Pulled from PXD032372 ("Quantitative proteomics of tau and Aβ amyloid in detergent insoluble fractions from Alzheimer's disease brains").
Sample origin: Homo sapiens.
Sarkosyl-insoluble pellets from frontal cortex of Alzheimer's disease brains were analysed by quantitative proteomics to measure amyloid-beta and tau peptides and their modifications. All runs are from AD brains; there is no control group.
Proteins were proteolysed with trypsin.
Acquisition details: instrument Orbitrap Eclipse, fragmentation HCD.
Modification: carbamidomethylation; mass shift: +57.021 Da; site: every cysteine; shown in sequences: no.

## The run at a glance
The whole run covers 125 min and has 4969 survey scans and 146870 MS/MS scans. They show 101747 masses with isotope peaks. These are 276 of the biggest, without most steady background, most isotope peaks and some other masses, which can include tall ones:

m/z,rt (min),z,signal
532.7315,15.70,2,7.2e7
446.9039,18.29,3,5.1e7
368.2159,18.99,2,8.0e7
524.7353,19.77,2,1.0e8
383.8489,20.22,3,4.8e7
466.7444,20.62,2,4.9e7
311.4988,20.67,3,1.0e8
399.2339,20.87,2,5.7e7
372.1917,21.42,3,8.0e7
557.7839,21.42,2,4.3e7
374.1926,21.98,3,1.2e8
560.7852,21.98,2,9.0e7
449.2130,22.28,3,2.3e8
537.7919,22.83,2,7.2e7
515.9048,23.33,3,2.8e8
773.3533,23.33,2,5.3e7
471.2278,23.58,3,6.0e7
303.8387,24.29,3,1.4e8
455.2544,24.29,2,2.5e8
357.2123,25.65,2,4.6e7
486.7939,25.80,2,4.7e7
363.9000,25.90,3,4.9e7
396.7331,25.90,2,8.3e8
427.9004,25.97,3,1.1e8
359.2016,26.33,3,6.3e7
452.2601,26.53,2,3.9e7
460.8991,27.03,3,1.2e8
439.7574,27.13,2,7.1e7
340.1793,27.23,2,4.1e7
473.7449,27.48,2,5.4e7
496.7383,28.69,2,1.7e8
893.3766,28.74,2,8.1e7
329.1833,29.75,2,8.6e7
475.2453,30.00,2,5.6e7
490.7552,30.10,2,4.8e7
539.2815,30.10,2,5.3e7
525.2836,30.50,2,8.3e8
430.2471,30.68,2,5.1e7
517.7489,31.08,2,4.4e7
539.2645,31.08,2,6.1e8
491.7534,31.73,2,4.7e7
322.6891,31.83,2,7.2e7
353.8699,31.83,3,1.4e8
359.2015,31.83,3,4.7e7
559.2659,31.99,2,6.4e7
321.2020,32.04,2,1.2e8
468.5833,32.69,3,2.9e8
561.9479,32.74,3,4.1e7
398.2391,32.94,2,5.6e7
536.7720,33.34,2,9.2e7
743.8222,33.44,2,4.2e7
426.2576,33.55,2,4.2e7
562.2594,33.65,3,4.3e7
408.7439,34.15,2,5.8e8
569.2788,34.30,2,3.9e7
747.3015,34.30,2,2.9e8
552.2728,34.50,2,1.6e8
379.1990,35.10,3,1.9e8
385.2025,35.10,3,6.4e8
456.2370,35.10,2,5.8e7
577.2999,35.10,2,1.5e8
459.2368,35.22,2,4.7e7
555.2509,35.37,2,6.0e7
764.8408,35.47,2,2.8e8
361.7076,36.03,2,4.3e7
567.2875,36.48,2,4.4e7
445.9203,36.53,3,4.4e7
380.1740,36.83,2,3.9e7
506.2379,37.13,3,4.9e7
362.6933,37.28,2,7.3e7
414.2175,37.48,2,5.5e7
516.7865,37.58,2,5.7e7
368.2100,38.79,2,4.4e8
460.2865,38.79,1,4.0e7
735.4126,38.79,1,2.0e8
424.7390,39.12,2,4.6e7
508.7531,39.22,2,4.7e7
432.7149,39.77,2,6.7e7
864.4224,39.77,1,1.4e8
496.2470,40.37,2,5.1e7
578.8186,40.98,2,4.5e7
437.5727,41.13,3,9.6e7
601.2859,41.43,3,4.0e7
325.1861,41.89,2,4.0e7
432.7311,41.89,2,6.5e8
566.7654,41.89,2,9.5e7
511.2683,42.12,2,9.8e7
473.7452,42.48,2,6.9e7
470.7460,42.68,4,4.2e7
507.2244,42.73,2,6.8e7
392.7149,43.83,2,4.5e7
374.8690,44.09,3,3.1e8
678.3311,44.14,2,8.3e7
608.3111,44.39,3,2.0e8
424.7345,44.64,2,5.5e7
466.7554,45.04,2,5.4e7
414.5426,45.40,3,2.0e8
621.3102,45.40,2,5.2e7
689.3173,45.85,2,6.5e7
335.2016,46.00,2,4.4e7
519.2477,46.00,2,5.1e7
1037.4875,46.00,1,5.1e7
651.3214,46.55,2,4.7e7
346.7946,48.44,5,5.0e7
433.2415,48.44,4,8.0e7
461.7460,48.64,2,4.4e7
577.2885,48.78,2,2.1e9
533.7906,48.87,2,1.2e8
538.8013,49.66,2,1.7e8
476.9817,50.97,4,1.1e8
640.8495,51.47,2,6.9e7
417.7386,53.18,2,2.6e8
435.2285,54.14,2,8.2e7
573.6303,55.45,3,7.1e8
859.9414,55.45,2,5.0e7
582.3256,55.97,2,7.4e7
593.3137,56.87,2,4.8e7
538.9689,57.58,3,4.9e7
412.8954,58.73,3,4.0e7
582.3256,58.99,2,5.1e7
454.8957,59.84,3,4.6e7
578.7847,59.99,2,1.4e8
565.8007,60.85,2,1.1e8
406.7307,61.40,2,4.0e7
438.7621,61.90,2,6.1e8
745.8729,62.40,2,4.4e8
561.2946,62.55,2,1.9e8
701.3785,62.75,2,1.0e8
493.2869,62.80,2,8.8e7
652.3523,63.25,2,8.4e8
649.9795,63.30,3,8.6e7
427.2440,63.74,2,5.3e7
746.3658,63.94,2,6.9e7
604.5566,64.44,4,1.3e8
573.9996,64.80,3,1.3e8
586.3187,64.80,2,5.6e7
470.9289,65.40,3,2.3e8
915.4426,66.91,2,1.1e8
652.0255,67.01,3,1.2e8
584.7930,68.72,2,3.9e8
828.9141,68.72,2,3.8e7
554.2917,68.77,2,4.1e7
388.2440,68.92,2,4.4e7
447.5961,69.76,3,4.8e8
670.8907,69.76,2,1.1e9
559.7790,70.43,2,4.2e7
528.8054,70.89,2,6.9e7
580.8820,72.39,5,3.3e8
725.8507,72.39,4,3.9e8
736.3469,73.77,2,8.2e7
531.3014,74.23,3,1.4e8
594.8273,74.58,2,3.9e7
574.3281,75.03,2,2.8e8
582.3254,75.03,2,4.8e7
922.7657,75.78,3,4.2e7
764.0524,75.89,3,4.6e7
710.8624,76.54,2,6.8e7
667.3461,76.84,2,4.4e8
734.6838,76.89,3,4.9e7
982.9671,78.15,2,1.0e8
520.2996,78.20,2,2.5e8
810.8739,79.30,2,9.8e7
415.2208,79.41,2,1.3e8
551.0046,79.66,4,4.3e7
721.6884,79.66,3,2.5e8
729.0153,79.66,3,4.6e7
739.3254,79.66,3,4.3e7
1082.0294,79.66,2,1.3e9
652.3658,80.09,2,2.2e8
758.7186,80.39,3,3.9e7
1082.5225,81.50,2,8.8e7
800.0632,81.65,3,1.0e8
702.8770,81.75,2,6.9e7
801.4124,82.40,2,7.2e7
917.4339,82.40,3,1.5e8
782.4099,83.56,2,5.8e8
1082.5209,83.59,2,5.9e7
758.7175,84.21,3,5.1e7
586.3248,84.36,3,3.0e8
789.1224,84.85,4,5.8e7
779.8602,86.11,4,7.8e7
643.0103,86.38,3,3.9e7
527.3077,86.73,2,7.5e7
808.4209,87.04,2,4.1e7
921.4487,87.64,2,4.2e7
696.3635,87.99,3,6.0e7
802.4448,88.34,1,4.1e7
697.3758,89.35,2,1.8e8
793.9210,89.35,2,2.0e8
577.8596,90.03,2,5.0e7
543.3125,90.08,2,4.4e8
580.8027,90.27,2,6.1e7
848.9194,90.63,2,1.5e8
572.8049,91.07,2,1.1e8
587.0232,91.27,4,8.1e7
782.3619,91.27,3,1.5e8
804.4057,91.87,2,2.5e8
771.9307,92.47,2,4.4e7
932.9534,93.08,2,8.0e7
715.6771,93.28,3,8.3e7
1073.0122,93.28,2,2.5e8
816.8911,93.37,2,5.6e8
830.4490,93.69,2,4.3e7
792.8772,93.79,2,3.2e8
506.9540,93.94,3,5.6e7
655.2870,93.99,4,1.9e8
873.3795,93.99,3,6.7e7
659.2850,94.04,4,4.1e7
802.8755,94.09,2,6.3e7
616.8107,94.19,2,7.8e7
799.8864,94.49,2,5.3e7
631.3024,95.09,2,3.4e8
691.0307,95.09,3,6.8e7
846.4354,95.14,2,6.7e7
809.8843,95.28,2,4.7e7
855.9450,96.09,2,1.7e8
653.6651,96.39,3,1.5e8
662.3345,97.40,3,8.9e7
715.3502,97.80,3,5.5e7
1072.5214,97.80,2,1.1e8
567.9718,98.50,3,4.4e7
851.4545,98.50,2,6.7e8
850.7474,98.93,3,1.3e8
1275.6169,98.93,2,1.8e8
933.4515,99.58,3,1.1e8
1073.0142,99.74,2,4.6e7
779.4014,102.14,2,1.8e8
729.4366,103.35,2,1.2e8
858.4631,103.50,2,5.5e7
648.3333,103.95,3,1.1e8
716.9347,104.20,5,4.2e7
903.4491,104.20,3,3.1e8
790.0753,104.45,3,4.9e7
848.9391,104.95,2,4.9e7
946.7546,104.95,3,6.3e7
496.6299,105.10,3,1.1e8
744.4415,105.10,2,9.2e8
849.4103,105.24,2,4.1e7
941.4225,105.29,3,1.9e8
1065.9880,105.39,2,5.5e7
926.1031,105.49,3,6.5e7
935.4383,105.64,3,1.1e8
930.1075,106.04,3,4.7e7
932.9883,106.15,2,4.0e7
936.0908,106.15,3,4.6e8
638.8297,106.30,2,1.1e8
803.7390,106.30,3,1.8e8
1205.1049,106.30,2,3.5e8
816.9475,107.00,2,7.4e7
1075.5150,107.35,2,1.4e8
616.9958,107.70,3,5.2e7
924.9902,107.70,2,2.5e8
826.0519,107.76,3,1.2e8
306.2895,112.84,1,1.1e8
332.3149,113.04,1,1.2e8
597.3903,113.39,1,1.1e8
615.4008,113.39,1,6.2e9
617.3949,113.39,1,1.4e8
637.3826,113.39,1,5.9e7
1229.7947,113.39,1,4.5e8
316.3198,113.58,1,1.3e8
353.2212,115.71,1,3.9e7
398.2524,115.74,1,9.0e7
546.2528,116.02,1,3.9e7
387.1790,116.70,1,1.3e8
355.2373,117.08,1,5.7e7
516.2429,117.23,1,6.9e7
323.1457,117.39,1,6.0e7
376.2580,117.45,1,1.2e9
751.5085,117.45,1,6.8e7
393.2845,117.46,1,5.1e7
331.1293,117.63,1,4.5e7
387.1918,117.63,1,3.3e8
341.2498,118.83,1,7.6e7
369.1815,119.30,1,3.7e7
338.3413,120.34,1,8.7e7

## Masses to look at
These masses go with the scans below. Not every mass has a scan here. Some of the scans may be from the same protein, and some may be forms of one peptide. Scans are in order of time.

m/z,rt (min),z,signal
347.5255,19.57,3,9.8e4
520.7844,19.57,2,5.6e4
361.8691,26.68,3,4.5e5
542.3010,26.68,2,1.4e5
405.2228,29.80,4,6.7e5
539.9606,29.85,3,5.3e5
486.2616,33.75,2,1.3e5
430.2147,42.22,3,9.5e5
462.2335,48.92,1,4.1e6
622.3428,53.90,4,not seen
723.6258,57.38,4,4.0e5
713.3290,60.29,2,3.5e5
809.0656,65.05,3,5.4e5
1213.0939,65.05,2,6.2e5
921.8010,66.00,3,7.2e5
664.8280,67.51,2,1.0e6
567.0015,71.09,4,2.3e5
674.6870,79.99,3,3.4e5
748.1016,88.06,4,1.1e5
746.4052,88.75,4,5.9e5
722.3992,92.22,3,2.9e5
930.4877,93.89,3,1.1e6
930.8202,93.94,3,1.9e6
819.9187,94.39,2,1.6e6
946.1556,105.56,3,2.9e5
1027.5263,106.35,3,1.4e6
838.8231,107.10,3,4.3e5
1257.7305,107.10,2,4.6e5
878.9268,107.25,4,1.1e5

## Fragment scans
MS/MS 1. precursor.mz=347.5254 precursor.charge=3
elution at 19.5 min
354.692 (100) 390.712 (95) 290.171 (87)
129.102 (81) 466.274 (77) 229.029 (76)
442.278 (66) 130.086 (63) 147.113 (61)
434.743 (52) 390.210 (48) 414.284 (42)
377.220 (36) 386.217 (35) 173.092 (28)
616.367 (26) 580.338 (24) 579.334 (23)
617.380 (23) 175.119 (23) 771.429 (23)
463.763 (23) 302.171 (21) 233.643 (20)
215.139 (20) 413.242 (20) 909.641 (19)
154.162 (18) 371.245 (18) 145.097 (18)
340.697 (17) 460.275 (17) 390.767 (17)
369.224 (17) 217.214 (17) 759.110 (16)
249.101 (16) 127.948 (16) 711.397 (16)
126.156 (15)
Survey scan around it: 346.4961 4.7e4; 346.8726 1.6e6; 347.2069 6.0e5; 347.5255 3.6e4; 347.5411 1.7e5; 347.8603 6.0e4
Interpretation: ATPPAHPPPR [99%]
Peak assignments: 145.097 [a2], 173.092 [b2], 175.119 [y1], 233.643 [y4++], 302.171 [y5++], 369.224 [y3], 386.217 [y7++], 434.743 [y8++], 466.274 [y4], 771.429 [y7]

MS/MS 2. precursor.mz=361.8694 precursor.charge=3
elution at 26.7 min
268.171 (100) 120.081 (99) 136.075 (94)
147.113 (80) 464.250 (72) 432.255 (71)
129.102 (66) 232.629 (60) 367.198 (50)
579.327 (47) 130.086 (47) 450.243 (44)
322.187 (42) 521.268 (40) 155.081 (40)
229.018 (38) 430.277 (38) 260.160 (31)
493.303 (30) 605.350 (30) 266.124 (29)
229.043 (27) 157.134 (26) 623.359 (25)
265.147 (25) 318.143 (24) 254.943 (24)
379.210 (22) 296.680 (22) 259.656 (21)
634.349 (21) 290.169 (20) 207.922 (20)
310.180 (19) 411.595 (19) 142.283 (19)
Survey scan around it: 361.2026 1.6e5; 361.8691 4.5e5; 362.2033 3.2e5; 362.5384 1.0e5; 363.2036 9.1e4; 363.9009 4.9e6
Interpretation: AIHQLGPGYK [99%]
Peak assignments: 129.102 [y1-H2O], 130.086 [y1-NH3], 136.075 [Imm-Y], 147.113 [y1], 155.081 [int GP], 157.134 [a2], 232.629 [y4++], 266.124 [int HQ], 310.180 [y2], 318.143 [int PGY], 322.187 [b3], 367.198 [y3], 379.210 [b8-NH3++], 450.243 [b4], 464.250 [y4], 521.268 [y5], 634.349 [y6]

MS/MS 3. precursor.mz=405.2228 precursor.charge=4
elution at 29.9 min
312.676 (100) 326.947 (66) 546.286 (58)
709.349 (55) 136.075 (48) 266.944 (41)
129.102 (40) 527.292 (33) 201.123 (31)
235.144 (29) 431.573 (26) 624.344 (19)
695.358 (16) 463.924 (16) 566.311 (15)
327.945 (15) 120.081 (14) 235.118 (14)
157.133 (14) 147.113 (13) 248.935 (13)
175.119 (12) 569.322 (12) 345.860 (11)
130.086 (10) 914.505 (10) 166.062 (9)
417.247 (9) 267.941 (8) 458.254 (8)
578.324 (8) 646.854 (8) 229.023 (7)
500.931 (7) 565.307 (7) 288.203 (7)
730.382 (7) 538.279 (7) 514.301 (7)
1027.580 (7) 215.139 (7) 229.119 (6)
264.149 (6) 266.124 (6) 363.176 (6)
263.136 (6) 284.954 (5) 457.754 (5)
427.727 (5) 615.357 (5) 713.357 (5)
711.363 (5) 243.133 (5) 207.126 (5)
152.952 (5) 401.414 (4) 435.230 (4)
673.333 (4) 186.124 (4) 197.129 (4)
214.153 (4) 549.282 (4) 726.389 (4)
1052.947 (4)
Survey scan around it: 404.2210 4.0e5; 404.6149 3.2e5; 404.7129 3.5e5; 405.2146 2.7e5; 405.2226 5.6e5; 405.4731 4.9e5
Interpretation: VEPHQLAIDRPSQK [99%]
Peak assignments: 129.102 [y1-H2O], 130.086 [y1-NH3], 147.113 [y1], 201.123 [a2], 229.119 [b2], 431.573 [y11+++], 457.754 [y8++], 463.924 [y12+++], 514.301 [y9++], 569.322 [y10-H2O++], 578.324 [y10++], 615.357 [y5], 646.854 [y11++], 713.357 [y6-NH3], 730.382 [y6], 914.505 [y8], 1027.580 [y9]

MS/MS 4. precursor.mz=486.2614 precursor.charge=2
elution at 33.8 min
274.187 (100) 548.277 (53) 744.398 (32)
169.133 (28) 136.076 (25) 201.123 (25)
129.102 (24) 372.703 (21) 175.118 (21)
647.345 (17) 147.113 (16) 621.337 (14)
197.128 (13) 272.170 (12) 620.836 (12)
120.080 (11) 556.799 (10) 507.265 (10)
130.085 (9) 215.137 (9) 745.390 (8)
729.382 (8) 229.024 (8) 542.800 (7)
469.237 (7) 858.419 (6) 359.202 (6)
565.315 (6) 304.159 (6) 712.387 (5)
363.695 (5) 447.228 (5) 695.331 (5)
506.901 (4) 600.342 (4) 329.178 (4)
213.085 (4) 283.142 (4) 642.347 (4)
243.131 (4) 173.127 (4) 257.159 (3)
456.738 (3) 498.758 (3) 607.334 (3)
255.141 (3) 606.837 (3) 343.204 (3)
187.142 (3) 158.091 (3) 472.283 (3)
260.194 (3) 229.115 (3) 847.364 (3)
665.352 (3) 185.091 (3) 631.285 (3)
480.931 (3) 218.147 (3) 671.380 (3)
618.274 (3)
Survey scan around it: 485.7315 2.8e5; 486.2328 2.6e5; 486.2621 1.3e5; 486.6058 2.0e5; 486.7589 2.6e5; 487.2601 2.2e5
Interpretation: LEEQLSPR [90%]
Peak assignments: 158.091 [y1-NH3], 175.118 [y1], 215.137 [a2], 243.131 [b2], 255.141 [y2-NH3], 272.170 [y2], 359.202 [y3], 472.283 [y4], 600.342 [y5], 729.382 [y6], 858.419 [y7]

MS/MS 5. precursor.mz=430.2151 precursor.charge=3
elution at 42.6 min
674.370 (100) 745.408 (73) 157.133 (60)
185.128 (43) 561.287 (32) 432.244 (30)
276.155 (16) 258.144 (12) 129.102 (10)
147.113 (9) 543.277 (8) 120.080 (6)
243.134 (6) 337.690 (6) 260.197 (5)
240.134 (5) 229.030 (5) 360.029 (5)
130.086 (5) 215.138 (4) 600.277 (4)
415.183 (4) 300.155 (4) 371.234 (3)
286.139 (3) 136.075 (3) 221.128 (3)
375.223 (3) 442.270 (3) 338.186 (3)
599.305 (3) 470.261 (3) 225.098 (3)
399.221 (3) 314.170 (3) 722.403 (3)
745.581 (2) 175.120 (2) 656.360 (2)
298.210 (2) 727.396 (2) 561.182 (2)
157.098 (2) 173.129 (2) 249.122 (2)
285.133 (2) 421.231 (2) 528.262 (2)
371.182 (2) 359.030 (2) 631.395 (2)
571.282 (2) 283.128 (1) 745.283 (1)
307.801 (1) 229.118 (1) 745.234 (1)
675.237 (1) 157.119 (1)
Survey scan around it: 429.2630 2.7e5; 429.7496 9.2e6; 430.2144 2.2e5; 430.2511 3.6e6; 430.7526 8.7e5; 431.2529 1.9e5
Interpretation: (pyro)-QM(ox)REAEERLK [80%]
Peak assignments: 129.102 [y1-H2O], 130.086 [y1-NH3], 147.113 [y1], 260.197 [y2], 337.690 [y5++], 415.183 [b3], 656.360 [y5-H2O], 674.370 [y5], 727.396 [y6-H2O], 745.408 [y6]
Likely co-fragmented peptide: LALEGVEK, charge 2, m/z 429.75; its peaks: 185.128 [b2], 276.155 [y2], 298.210 [b3], 375.223 [y3], 432.244 [y4], 561.287 [y5]

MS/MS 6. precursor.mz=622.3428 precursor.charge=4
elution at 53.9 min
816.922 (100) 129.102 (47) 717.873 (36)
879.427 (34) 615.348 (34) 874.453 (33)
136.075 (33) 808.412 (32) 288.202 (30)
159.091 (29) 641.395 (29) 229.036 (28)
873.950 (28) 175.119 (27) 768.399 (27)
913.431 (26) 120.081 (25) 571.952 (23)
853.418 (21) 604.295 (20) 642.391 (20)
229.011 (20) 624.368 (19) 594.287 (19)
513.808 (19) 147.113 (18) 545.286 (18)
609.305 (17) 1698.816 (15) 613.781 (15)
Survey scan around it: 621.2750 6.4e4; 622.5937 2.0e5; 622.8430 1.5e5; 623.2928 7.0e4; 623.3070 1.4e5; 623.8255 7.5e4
Interpretation: KISVVNVNPTNIRPHSDTPEIR [90%]
Peak assignments: 175.119 [y1], 288.202 [y2], 615.348 [y5], 624.368 [b6-NH3], 641.395 [b6], 717.873 [y12++], 768.399 [y13++], 808.412 [y14-NH3++], 816.922 [y14++], 873.950 [y15++], 874.453 [y15++ 13C]

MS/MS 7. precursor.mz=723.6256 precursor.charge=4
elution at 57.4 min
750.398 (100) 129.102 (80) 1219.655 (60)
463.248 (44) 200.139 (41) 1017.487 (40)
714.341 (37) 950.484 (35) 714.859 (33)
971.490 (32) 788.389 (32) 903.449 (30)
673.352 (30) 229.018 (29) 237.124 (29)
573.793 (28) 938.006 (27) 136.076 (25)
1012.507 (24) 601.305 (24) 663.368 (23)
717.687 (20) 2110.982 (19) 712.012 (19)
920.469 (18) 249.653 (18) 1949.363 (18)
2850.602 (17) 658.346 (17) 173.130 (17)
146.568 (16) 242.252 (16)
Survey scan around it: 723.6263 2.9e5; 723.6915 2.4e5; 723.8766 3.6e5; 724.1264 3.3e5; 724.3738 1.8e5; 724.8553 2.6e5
Interpretation: KSQESLTENPSETLKPATSISSISQTK [90%]
Peak assignments: 129.102 [y1-H2O], 237.124 [b4++], 463.248 [y4], 663.368 [y6], 673.352 [b6], 750.398 [y7], 903.449 [b8], 938.006 [y18++], 971.490 [b18++], 1017.487 [b9], 1219.655 [y12]

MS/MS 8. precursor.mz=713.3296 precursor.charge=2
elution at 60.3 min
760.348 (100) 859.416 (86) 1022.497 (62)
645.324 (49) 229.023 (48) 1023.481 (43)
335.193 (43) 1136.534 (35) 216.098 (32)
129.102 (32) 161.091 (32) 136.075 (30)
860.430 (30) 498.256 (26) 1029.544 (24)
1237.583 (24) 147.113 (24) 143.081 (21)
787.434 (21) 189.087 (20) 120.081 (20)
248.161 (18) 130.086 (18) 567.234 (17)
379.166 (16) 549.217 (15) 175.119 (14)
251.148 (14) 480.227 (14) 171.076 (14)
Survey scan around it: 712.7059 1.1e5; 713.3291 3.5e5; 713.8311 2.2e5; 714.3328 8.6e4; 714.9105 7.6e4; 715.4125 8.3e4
Interpretation: STTNYVDFYSTK [99%]
Peak assignments: 120.081 [Imm-F], 129.102 [y1-H2O], 130.086 [y1-NH3], 136.075 [Imm-Y], 147.113 [y1], 161.091 [a2], 171.076 [b2-H2O], 189.087 [b2], 216.098 [int TN], 248.161 [y2], 335.193 [y3], 498.256 [y4], 567.234 [b5], 645.324 [y5], 760.348 [y6], 859.416 [y7], 1022.497 [y8], 1136.534 [y9], 1237.583 [y10]

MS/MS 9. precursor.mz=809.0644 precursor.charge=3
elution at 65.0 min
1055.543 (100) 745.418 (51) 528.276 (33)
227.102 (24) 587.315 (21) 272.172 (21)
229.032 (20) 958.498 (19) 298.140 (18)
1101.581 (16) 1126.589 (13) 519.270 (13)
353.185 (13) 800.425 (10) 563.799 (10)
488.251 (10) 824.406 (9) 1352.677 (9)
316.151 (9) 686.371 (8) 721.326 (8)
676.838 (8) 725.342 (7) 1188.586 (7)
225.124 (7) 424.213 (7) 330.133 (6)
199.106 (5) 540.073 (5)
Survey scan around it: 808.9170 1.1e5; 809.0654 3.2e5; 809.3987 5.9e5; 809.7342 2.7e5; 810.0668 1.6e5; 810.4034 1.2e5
Interpretation: ELQAEATVSGSPEAPGTNVVSEPR [90%]
Peak assignments: 199.106 [int PE-CO], 225.124 [b2-H2O], 227.102 [int PE], 272.172 [y2], 298.140 [int PEA], 316.151 [int VSE], 353.185 [b3-H2O], 424.213 [b4-H2O], 488.251 [y4], 519.270 [y10-H2O++], 528.276 [y10++], 563.799 [y11++], 587.315 [y5], 676.838 [y13++], 686.371 [y6], 725.342 [b7-H2O], 800.425 [y7], 824.406 [b8-H2O], 958.498 [y9], 1055.543 [y10], 1126.589 [y11], 1352.677 [y13]

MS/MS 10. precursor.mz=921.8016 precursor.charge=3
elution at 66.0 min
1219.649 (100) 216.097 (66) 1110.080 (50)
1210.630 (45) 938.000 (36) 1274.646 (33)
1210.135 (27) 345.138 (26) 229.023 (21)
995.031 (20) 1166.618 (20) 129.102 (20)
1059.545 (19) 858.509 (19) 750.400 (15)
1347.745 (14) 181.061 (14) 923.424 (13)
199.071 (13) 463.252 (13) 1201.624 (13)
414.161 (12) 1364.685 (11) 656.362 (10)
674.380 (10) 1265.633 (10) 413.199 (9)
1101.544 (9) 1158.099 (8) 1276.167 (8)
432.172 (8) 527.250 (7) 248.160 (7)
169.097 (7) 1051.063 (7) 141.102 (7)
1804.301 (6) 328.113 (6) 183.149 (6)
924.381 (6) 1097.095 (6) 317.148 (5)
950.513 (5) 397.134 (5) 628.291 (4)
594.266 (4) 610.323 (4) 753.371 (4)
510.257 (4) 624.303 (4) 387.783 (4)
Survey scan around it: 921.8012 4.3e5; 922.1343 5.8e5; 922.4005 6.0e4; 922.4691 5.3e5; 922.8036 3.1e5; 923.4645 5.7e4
Compared with scan 7, the neutral mass is about 128.09 Da lighter. Recurring here: that scan's y4, y7, y12 and y18++.
Interpretation: SQESLTENPSETLKPATSISSISQTK [99%]
Peak assignments: 129.102 [y1-H2O], 141.102 [int PA-CO], 169.097 [int PA], 199.071 [b2-NH3], 216.097 [b2], 248.160 [y2], 317.148 [a3], 328.113 [b3-NH3], 345.138 [b3], 414.161 [b4-H2O], 432.172 [b4], 463.252 [y4], 527.250 [b5-H2O], 610.323 [y12++], 628.291 [b6-H2O], 656.362 [int PSETLK], 674.380 [y13++], 750.400 [y7], 938.000 [y18++], 950.513 [y9], 995.031 [y19++], 1059.545 [y20++], 1101.544 [y21-NH3++], 1110.080 [y21++], 1158.099 [y22-NH3++], 1166.618 [y22++], 1201.624 [y12-H2O], 1210.135 [y23++], 1210.630 [y23++ 13C], 1219.649 [y12], 1265.633 [y24-H2O++], 1274.646 [y24++], 1347.745 [y13]

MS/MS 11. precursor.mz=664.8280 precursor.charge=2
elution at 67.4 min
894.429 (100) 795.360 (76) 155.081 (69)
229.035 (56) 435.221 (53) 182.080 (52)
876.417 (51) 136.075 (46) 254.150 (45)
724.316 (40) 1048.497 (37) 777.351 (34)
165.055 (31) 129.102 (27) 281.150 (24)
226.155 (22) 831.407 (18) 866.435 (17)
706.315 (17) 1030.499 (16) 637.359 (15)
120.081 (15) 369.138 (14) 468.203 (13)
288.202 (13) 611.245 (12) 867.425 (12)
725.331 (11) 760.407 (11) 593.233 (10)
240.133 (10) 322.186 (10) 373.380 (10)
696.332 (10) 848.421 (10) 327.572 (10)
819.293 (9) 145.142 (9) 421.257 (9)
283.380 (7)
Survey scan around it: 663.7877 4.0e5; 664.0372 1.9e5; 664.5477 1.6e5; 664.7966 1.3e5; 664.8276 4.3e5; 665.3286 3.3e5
Interpretation: EEGSAHLAVPGVY [99%]
Peak assignments: 136.075 [Imm-Y], 155.081 [int PG], 182.080 [y1], 254.150 [int VPG], 281.150 [y2], 322.186 [int AHL], 435.221 [y4], 593.233 [b6-H2O], 611.245 [b6], 696.332 [a7], 706.315 [b7-H2O], 724.316 [b7], 777.351 [b8-H2O], 795.360 [b8], 866.435 [a9], 876.417 [b9-H2O], 894.429 [b9], 1030.499 [b11-H2O], 1048.497 [b11]

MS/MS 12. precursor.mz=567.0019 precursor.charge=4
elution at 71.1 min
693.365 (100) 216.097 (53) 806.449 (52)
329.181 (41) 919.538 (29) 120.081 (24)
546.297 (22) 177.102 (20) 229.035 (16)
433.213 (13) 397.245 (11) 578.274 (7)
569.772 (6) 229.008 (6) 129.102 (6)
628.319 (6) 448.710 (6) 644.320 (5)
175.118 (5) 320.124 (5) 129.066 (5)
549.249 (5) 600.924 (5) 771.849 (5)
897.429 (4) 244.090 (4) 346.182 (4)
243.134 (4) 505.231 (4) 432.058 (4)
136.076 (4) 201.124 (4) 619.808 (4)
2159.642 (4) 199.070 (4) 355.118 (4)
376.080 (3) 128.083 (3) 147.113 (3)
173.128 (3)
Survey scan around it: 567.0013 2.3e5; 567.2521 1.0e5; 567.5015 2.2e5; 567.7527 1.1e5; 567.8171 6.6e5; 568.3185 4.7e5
Interpretation: GFDQQM(ox)SSMVIEHMASHGTR [80%]; GFDQQMSSM(ox)VIEHMASHGTR [10%]
The peaks do not settle the modification site.
Peak assignments, assuming the first: 120.081 [Imm-F], 175.118 [y1], 177.102 [a2], 320.124 [b3], 448.710 [y8++], 569.772 [y10++], 628.319 [y6], 771.849 [y14++]
Likely co-fragmented peptide: TNLIFLSGNR, charge 2, m/z 567.82; its peaks: 216.097 [b2], 329.181 [b3], 346.182 [y3], 433.213 [y4], 546.297 [y5], 693.365 [y6], 806.449 [y7], 919.538 [y8]

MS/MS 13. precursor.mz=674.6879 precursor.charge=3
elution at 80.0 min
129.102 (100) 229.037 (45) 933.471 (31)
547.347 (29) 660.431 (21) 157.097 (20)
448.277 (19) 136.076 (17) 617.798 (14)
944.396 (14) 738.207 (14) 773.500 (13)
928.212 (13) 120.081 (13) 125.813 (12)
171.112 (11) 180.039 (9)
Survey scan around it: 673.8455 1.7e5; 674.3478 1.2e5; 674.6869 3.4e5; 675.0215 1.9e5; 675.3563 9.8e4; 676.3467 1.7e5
Interpretation: GVGYSAHFVGNCLIVTSLK [90%]
Peak assignments: 120.081 [Imm-F], 129.102 [a2], 136.076 [Imm-Y], 157.097 [b2], 448.277 [y4], 547.347 [y5], 660.431 [y6], 773.500 [y7], 933.471 [y17++]

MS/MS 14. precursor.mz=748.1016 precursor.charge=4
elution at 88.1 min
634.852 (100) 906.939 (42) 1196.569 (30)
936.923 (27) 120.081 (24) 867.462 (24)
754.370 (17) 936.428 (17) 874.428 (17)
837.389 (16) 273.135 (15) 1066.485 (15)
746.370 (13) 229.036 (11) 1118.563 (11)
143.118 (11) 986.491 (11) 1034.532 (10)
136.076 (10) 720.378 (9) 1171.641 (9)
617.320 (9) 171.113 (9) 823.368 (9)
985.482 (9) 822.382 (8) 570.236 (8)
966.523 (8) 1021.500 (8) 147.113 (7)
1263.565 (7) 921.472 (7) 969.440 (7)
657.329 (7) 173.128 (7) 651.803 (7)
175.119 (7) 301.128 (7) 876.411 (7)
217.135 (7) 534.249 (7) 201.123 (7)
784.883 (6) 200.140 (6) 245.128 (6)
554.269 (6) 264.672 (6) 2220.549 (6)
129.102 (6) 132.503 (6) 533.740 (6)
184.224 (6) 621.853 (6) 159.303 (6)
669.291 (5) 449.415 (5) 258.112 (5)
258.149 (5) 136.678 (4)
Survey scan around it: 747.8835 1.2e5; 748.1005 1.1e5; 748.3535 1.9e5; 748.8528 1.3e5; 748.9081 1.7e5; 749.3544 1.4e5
Interpretation: RIDEDESKDITPEDLDPFQEALEER [90%]
Peak assignments: 120.081 [Imm-F], 175.119 [y1], 617.320 [y5], 651.803 [b11++], 746.370 [y6], 822.382 [b14++], 874.428 [y7], 936.428 [b16++], 936.923 [b16++ 13C], 1021.500 [y8], 1118.563 [y9]

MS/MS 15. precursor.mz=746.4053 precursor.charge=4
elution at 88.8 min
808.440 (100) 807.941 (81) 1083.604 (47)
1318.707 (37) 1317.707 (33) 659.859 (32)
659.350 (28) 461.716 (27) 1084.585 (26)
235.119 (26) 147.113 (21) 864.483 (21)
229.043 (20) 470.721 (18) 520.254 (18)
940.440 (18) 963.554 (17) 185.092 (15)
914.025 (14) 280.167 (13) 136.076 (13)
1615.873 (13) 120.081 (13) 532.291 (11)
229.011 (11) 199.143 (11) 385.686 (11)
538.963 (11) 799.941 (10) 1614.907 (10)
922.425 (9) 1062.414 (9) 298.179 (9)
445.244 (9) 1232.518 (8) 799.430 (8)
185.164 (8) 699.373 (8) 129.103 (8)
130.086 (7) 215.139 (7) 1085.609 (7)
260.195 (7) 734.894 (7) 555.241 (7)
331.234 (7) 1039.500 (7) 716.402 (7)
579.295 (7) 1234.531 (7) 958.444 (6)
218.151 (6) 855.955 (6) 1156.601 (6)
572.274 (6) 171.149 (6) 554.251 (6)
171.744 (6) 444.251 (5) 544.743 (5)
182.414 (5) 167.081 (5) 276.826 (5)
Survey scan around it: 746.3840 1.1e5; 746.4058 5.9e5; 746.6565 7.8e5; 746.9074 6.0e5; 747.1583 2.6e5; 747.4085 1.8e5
Interpretation: QEINSPTSTVVVIPSIPHPSLNHGFLAK [90%]
Peak assignments: 120.081 [Imm-F], 129.103 [y1-H2O], 130.086 [y1-NH3], 147.113 [y1], 218.151 [y2], 280.167 [int IPS-H2O], 298.179 [int IPS], 331.234 [y3], 532.291 [int PSIPH], 538.963 [y15+++], 554.251 [b5-H2O], 555.241 [b5-NH3], 572.274 [b5], 659.350 [y12++], 799.430 [y15-NH3++], 807.941 [y15++], 808.440 [y15++ 13C], 864.483 [y16++], 914.025 [y17++], 940.440 [b9-H2O], 958.444 [b9], 963.554 [y18++], 1039.500 [b10-H2O], 1083.604 [y10], 1156.601 [b11], 1317.707 [y12], 1318.707 [y12 13C]

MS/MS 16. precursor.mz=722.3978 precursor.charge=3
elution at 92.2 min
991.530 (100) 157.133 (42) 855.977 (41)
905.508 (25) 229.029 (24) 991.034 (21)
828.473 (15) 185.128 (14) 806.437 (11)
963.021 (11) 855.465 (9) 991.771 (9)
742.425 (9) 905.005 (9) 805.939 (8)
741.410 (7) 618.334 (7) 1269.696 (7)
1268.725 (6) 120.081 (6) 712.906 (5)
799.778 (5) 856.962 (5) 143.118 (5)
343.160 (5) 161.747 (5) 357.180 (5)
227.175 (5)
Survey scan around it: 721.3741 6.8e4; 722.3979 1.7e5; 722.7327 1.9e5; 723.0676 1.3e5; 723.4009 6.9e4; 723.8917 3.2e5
Interpretation: AIGDVVEGRPELTPIAIMAGR [90%]
Peak assignments: 157.133 [a2], 185.128 [b2], 357.180 [b4], 618.334 [y6], 712.906 [y13++], 741.410 [y14++], 805.939 [y15++], 806.437 [y15++ 13C], 828.473 [y8], 855.465 [y16++], 905.005 [y17++], 991.034 [y19++], 1268.725 [y12]

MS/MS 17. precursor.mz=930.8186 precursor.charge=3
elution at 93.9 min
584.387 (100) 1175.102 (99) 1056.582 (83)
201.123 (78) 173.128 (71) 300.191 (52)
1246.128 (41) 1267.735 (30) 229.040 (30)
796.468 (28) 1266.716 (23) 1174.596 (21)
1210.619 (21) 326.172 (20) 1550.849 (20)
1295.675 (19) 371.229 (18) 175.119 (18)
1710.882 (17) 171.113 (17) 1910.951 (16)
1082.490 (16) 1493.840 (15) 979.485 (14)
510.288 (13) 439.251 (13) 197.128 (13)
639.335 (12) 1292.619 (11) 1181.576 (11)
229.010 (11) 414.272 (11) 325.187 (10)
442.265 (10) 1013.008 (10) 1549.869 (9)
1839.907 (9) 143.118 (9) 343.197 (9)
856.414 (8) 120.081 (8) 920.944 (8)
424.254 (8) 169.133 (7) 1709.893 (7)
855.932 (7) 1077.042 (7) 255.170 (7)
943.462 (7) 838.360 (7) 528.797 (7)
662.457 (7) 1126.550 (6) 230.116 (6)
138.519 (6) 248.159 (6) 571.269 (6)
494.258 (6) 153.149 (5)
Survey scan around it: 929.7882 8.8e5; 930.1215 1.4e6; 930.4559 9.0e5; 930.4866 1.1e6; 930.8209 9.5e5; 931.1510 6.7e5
Interpretation: no confident match

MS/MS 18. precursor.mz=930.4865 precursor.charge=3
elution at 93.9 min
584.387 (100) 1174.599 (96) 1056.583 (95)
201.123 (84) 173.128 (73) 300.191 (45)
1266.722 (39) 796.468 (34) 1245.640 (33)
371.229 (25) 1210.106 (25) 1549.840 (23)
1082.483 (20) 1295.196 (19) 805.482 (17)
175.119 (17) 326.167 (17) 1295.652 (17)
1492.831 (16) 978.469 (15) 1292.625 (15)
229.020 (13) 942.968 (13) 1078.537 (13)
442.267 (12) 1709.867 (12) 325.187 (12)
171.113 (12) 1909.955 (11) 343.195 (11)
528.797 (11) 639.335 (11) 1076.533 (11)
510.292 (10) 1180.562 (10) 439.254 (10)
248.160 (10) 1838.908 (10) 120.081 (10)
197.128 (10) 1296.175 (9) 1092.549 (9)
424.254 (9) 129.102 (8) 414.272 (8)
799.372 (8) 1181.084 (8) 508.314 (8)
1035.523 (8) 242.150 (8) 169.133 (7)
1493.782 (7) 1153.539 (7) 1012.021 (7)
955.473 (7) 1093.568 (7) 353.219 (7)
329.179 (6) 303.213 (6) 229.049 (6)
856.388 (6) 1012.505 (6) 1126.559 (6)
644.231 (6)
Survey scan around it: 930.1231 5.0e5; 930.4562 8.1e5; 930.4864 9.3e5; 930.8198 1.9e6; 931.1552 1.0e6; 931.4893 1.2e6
Interpretation: SLVAAPVEIAECGPEPIPYPDPALKR [99%]
Peak assignments: 169.133 [int PV-CO], 171.113 [int VA], 173.128 [a2], 175.119 [y1], 197.128 [int PV], 201.123 [b2], 242.150 [int VAA], 300.191 [b3], 303.213 [y2], 353.219 [b4-H2O], 371.229 [b4], 414.272 [a5], 424.254 [b5-H2O], 439.254 [int PVEI], 442.267 [b5], 510.292 [int PVEIA], 528.797 [y9++], 584.387 [y5], 639.335 [int PVEIAE], 796.468 [y7], 955.473 [y17++], 1012.021 [y18++], 1056.583 [y9], 1076.533 [y19++], 1174.599 [y21++], 1210.106 [y22++], 1245.640 [y23++], 1266.722 [y11], 1492.831 [y13], 1549.840 [y14], 1709.867 [y15], 1838.908 [y16], 1909.955 [y17]

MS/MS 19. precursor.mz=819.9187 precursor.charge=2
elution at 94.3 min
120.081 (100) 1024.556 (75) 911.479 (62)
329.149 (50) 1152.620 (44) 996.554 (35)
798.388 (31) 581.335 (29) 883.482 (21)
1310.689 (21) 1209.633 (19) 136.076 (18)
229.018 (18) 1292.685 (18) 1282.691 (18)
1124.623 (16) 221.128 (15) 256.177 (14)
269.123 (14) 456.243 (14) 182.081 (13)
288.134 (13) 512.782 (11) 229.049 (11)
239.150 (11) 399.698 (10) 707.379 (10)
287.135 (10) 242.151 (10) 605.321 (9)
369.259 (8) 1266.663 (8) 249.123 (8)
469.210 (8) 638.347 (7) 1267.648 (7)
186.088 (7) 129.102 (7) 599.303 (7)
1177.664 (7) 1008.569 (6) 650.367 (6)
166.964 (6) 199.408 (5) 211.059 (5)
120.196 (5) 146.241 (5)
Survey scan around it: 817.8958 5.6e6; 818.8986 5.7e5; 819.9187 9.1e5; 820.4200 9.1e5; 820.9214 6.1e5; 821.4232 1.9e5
Interpretation: VRLPDGCLLQGTFY [99%]
Peak assignments: 120.081 [Imm-F], 136.076 [Imm-Y], 182.081 [y1], 186.088 [int QG], 221.128 [int TF-CO], 239.150 [b2-NH3], 242.151 [int LQ], 249.123 [int TF], 256.177 [b2], 269.123 [int QGT-H2O], 287.135 [int QGT], 329.149 [y2], 369.259 [b3], 399.698 [b7++], 456.243 [b8++], 469.210 [y4-H2O], 512.782 [b9++], 581.335 [b5], 605.321 [b11++], 798.388 [b7], 883.482 [a8], 911.479 [b8], 1024.556 [b9], 1124.623 [a10], 1152.620 [b10], 1209.633 [b11], 1282.691 [a12], 1292.685 [b12-H2O], 1310.689 [b12]

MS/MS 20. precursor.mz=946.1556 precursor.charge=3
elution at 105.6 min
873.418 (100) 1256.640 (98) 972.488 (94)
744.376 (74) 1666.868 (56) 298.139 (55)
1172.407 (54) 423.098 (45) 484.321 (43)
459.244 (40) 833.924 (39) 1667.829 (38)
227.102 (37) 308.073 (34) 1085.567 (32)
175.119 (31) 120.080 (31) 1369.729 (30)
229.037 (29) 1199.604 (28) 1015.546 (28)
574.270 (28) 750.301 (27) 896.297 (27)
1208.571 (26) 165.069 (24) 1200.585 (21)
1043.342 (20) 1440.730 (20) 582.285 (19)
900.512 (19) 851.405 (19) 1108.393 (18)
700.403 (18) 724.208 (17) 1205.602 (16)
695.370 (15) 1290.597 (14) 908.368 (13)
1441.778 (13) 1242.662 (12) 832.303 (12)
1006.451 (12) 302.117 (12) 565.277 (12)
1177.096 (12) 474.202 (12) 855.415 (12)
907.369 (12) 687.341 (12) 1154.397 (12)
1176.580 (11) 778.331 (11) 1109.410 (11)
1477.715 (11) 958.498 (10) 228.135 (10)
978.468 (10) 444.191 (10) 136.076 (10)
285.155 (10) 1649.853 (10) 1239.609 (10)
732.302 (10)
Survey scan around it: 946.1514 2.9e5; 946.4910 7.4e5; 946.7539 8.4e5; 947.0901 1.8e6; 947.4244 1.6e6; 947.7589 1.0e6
Interpretation: ALNVFHYLTYEGSVNLDSITDPVLR [90%]
Peak assignments: 120.080 [Imm-F], 136.076 [Imm-Y], 175.119 [y1], 484.321 [y4], 700.403 [y6], 900.512 [y8], 958.498 [b8], 1015.546 [y9], 1205.602 [b10-NH3], 1242.662 [y11], 1477.715 [b13-H2O]
Likely co-fragmented peptide: M(ox)CDPGM(ox)TAFEPEALGNLVEGLDFHR, charge 3, m/z 946.75; its peaks: 308.073 [b2], 423.098 [b3], 459.244 [y3], 574.270 [y4], 724.208 [b6], 744.376 [y6], 873.418 [y7], 896.297 [b8], 972.488 [y8], 1085.567 [y9], 1172.407 [b10], 1199.604 [y10], 1256.640 [y11]

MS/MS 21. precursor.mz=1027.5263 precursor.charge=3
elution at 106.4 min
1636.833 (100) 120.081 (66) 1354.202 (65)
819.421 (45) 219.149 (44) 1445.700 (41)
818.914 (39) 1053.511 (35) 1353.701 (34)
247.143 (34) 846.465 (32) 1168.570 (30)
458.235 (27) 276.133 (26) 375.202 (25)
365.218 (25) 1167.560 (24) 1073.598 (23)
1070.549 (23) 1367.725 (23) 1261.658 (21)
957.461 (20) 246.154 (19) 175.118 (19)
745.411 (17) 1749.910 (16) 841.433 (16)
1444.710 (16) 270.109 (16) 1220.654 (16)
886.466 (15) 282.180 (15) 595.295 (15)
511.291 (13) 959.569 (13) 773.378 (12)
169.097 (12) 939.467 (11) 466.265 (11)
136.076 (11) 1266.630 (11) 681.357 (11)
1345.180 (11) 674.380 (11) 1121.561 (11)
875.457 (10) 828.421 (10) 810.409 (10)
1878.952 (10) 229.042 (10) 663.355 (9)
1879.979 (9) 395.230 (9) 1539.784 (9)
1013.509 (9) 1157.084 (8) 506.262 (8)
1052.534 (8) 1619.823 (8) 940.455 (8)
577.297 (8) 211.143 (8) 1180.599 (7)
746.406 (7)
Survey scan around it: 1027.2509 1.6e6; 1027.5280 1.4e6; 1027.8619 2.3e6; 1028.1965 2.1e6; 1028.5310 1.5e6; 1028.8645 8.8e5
Interpretation: VFQPSPLASQFELPGDFFNLTAEEIKR [99%]
Peak assignments: 120.081 [Imm-F], 175.118 [y1], 211.143 [int PL], 219.149 [a2], 247.143 [b2], 270.109 [int PGD], 276.133 [int FQ], 282.180 [int PLA], 375.202 [b3], 395.230 [int PSPL], 466.265 [int PSPLA], 674.380 [y5], 745.411 [y6], 810.409 [y14-NH3++], 818.914 [y14++], 819.421 [y14++ 13C], 846.465 [y7], 875.457 [y15++], 959.569 [y8], 1013.509 [y17++], 1073.598 [y9], 1220.654 [y10], 1261.658 [y22++], 1345.180 [y24-NH3++], 1353.701 [y24++], 1354.202 [y24++ 13C], 1367.725 [y11], 1444.710 [b26-H2O++], 1539.784 [y13], 1619.823 [y14-NH3], 1636.833 [y14], 1749.910 [y15], 1878.952 [y16]

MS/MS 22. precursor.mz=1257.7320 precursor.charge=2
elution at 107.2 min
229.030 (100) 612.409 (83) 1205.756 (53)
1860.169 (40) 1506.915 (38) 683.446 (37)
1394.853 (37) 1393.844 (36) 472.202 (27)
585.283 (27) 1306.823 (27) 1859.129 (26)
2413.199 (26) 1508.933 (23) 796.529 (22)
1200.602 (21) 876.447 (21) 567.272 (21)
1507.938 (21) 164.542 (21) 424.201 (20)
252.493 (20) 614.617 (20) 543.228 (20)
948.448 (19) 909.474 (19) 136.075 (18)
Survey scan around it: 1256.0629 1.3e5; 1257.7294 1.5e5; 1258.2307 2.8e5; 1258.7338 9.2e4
Interpretation: EIDNLAGPVVLSTPAQLIAPVVVAK [90%]
Peak assignments: 472.202 [b4], 567.272 [b5-H2O], 585.283 [b5], 612.409 [y6], 683.446 [y7], 796.529 [y8], 909.474 [b9], 1205.756 [y12], 1306.823 [y13], 1393.844 [y14], 1394.853 [y14 13C], 1506.915 [y15], 1859.129 [y19]

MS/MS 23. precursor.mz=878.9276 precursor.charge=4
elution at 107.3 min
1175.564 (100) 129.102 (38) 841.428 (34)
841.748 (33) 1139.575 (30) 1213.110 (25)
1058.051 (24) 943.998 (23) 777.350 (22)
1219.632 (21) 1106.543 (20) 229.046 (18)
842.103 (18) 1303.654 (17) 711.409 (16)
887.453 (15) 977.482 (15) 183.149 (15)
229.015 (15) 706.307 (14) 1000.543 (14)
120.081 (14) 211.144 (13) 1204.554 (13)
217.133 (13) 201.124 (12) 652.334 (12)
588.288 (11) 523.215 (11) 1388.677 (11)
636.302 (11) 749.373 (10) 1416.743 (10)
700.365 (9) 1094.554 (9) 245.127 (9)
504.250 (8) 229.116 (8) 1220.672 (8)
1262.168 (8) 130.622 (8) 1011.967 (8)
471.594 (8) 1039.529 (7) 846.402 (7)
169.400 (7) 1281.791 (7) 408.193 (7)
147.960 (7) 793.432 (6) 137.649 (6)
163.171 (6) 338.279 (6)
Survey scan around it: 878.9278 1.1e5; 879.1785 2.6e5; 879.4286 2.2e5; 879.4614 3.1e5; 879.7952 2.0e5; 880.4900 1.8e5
Interpretation: DLVNRLPGGN(deam)GPSVLSDETMAAICCALHEVTSK [80%]; DLVNRLPGGNGPSVLSDETMAAICCALHEVTSK at M+1 [10%]
Either deamidation, or the instrument picked a heavier isotope.
Peak assignments, assuming the first: 129.102 [y1-H2O], 201.124 [a2], 229.116 [b2], 700.365 [y6], 711.409 [b6], 846.402 [y15++], 1011.967 [y18++], 1094.554 [b11], 1204.554 [y10], 1388.677 [y12]

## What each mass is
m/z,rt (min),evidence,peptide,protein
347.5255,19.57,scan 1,ATPPAHPPPR,ATAT1
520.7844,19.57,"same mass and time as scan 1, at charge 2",ATPPAHPPPR,ATAT1
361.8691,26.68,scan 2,AIHQLGPGYK,NBEA
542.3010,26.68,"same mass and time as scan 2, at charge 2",AIHQLGPGYK,NBEA
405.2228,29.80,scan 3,VEPHQLAIDRPSQK,ATAT1
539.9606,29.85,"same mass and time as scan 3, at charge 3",VEPHQLAIDRPSQK,ATAT1
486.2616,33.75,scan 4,LEEQLSPR,MYT1L
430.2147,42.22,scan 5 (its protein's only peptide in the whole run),(pyro)-QM(ox)REAEERLK (uncertain),"DENND2B, if the peptide is right (rests on one peptide)"
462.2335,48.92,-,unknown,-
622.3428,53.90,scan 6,KISVVNVNPTNIRPHSDTPEIR,TNIK
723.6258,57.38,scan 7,KSQESLTENPSETLKPATSISSISQTK,NBEA
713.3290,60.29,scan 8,STTNYVDFYSTK,PKP4
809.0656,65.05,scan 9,ELQAEATVSGSPEAPGTNVVSEPR,UBXN6
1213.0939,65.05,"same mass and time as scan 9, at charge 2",ELQAEATVSGSPEAPGTNVVSEPR,UBXN6
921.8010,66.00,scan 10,SQESLTENPSETLKPATSISSISQTK,NBEA
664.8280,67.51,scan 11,EEGSAHLAVPGVY,UBXN6
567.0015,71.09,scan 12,GFDQQM(ox)SSMVIEHMASHGTR (site uncertain),TXNRD2
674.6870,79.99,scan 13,GVGYSAHFVGNCLIVTSLK,NBEA
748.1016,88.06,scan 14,RIDEDESKDITPEDLDPFQEALEER,MYT1L
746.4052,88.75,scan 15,QEINSPTSTVVVIPSIPHPSLNHGFLAK,NBEA
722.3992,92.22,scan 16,AIGDVVEGRPELTPIAIMAGR,TXNRD2
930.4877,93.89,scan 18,SLVAAPVEIAECGPEPIPYPDPALKR,NBEA
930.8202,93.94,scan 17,unknown,-
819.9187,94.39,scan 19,VRLPDGCLLQGTFY,UBXN6
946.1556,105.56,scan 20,ALNVFHYLTYEGSVNLDSITDPVLR,NBEA
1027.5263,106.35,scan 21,VFQPSPLASQFELPGDFFNLTAEEIKR,UBXN6
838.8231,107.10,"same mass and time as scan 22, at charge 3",EIDNLAGPVVLSTPAQLIAPVVVAK,NBEA
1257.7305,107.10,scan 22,EIDNLAGPVVLSTPAQLIAPVVVAK,NBEA
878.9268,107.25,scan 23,DLVNRLPGGN(deam)GPSVLSDETMAAICCALHEVTSK (uncertain),PKP4

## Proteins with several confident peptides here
- Scans 1 and 3: 2 peptides of Alpha-tubulin N-acetyltransferase 1 (ATAT1, Q5SQI0). These scans cover residues 149-162 and 260-269 of its 421 residues.
- Scans 2, 7, 10, 13, 15, 18, 20 and 22: 8 peptides of Neurobeachin (NBEA, Q8NFP9). These scans cover residues 288-306, 404-413, 1602-1629, 1713-1739, 1749-1774, 2144-2168 and 2514-2538 of its 2946 residues.
- Scans 4 and 14: 2 peptides of Myelin transcription factor 1-like protein (MYT1L, Q9UL68). These scans cover residues 385-392 and 830-854 of its 1186 residues.
- Scans 8 and 23: 2 peptides of Plakophilin-4 (PKP4, Q99569). These scans cover residues 916-948 and 1164-1175 of its 1192 residues.
- Scans 9, 11, 19 and 21: 4 peptides of UBX domain-containing protein 6 (UBXN6, Q9BZV1). These scans cover residues 86-122, 276-302 and 341-354 of its 441 residues.
- Scans 12 and 16: 2 peptides of Thioredoxin reductase 2, mitochondrial (TXNRD2, Q9NNW7). These scans cover residues 255-274 and 356-376 of its 524 residues.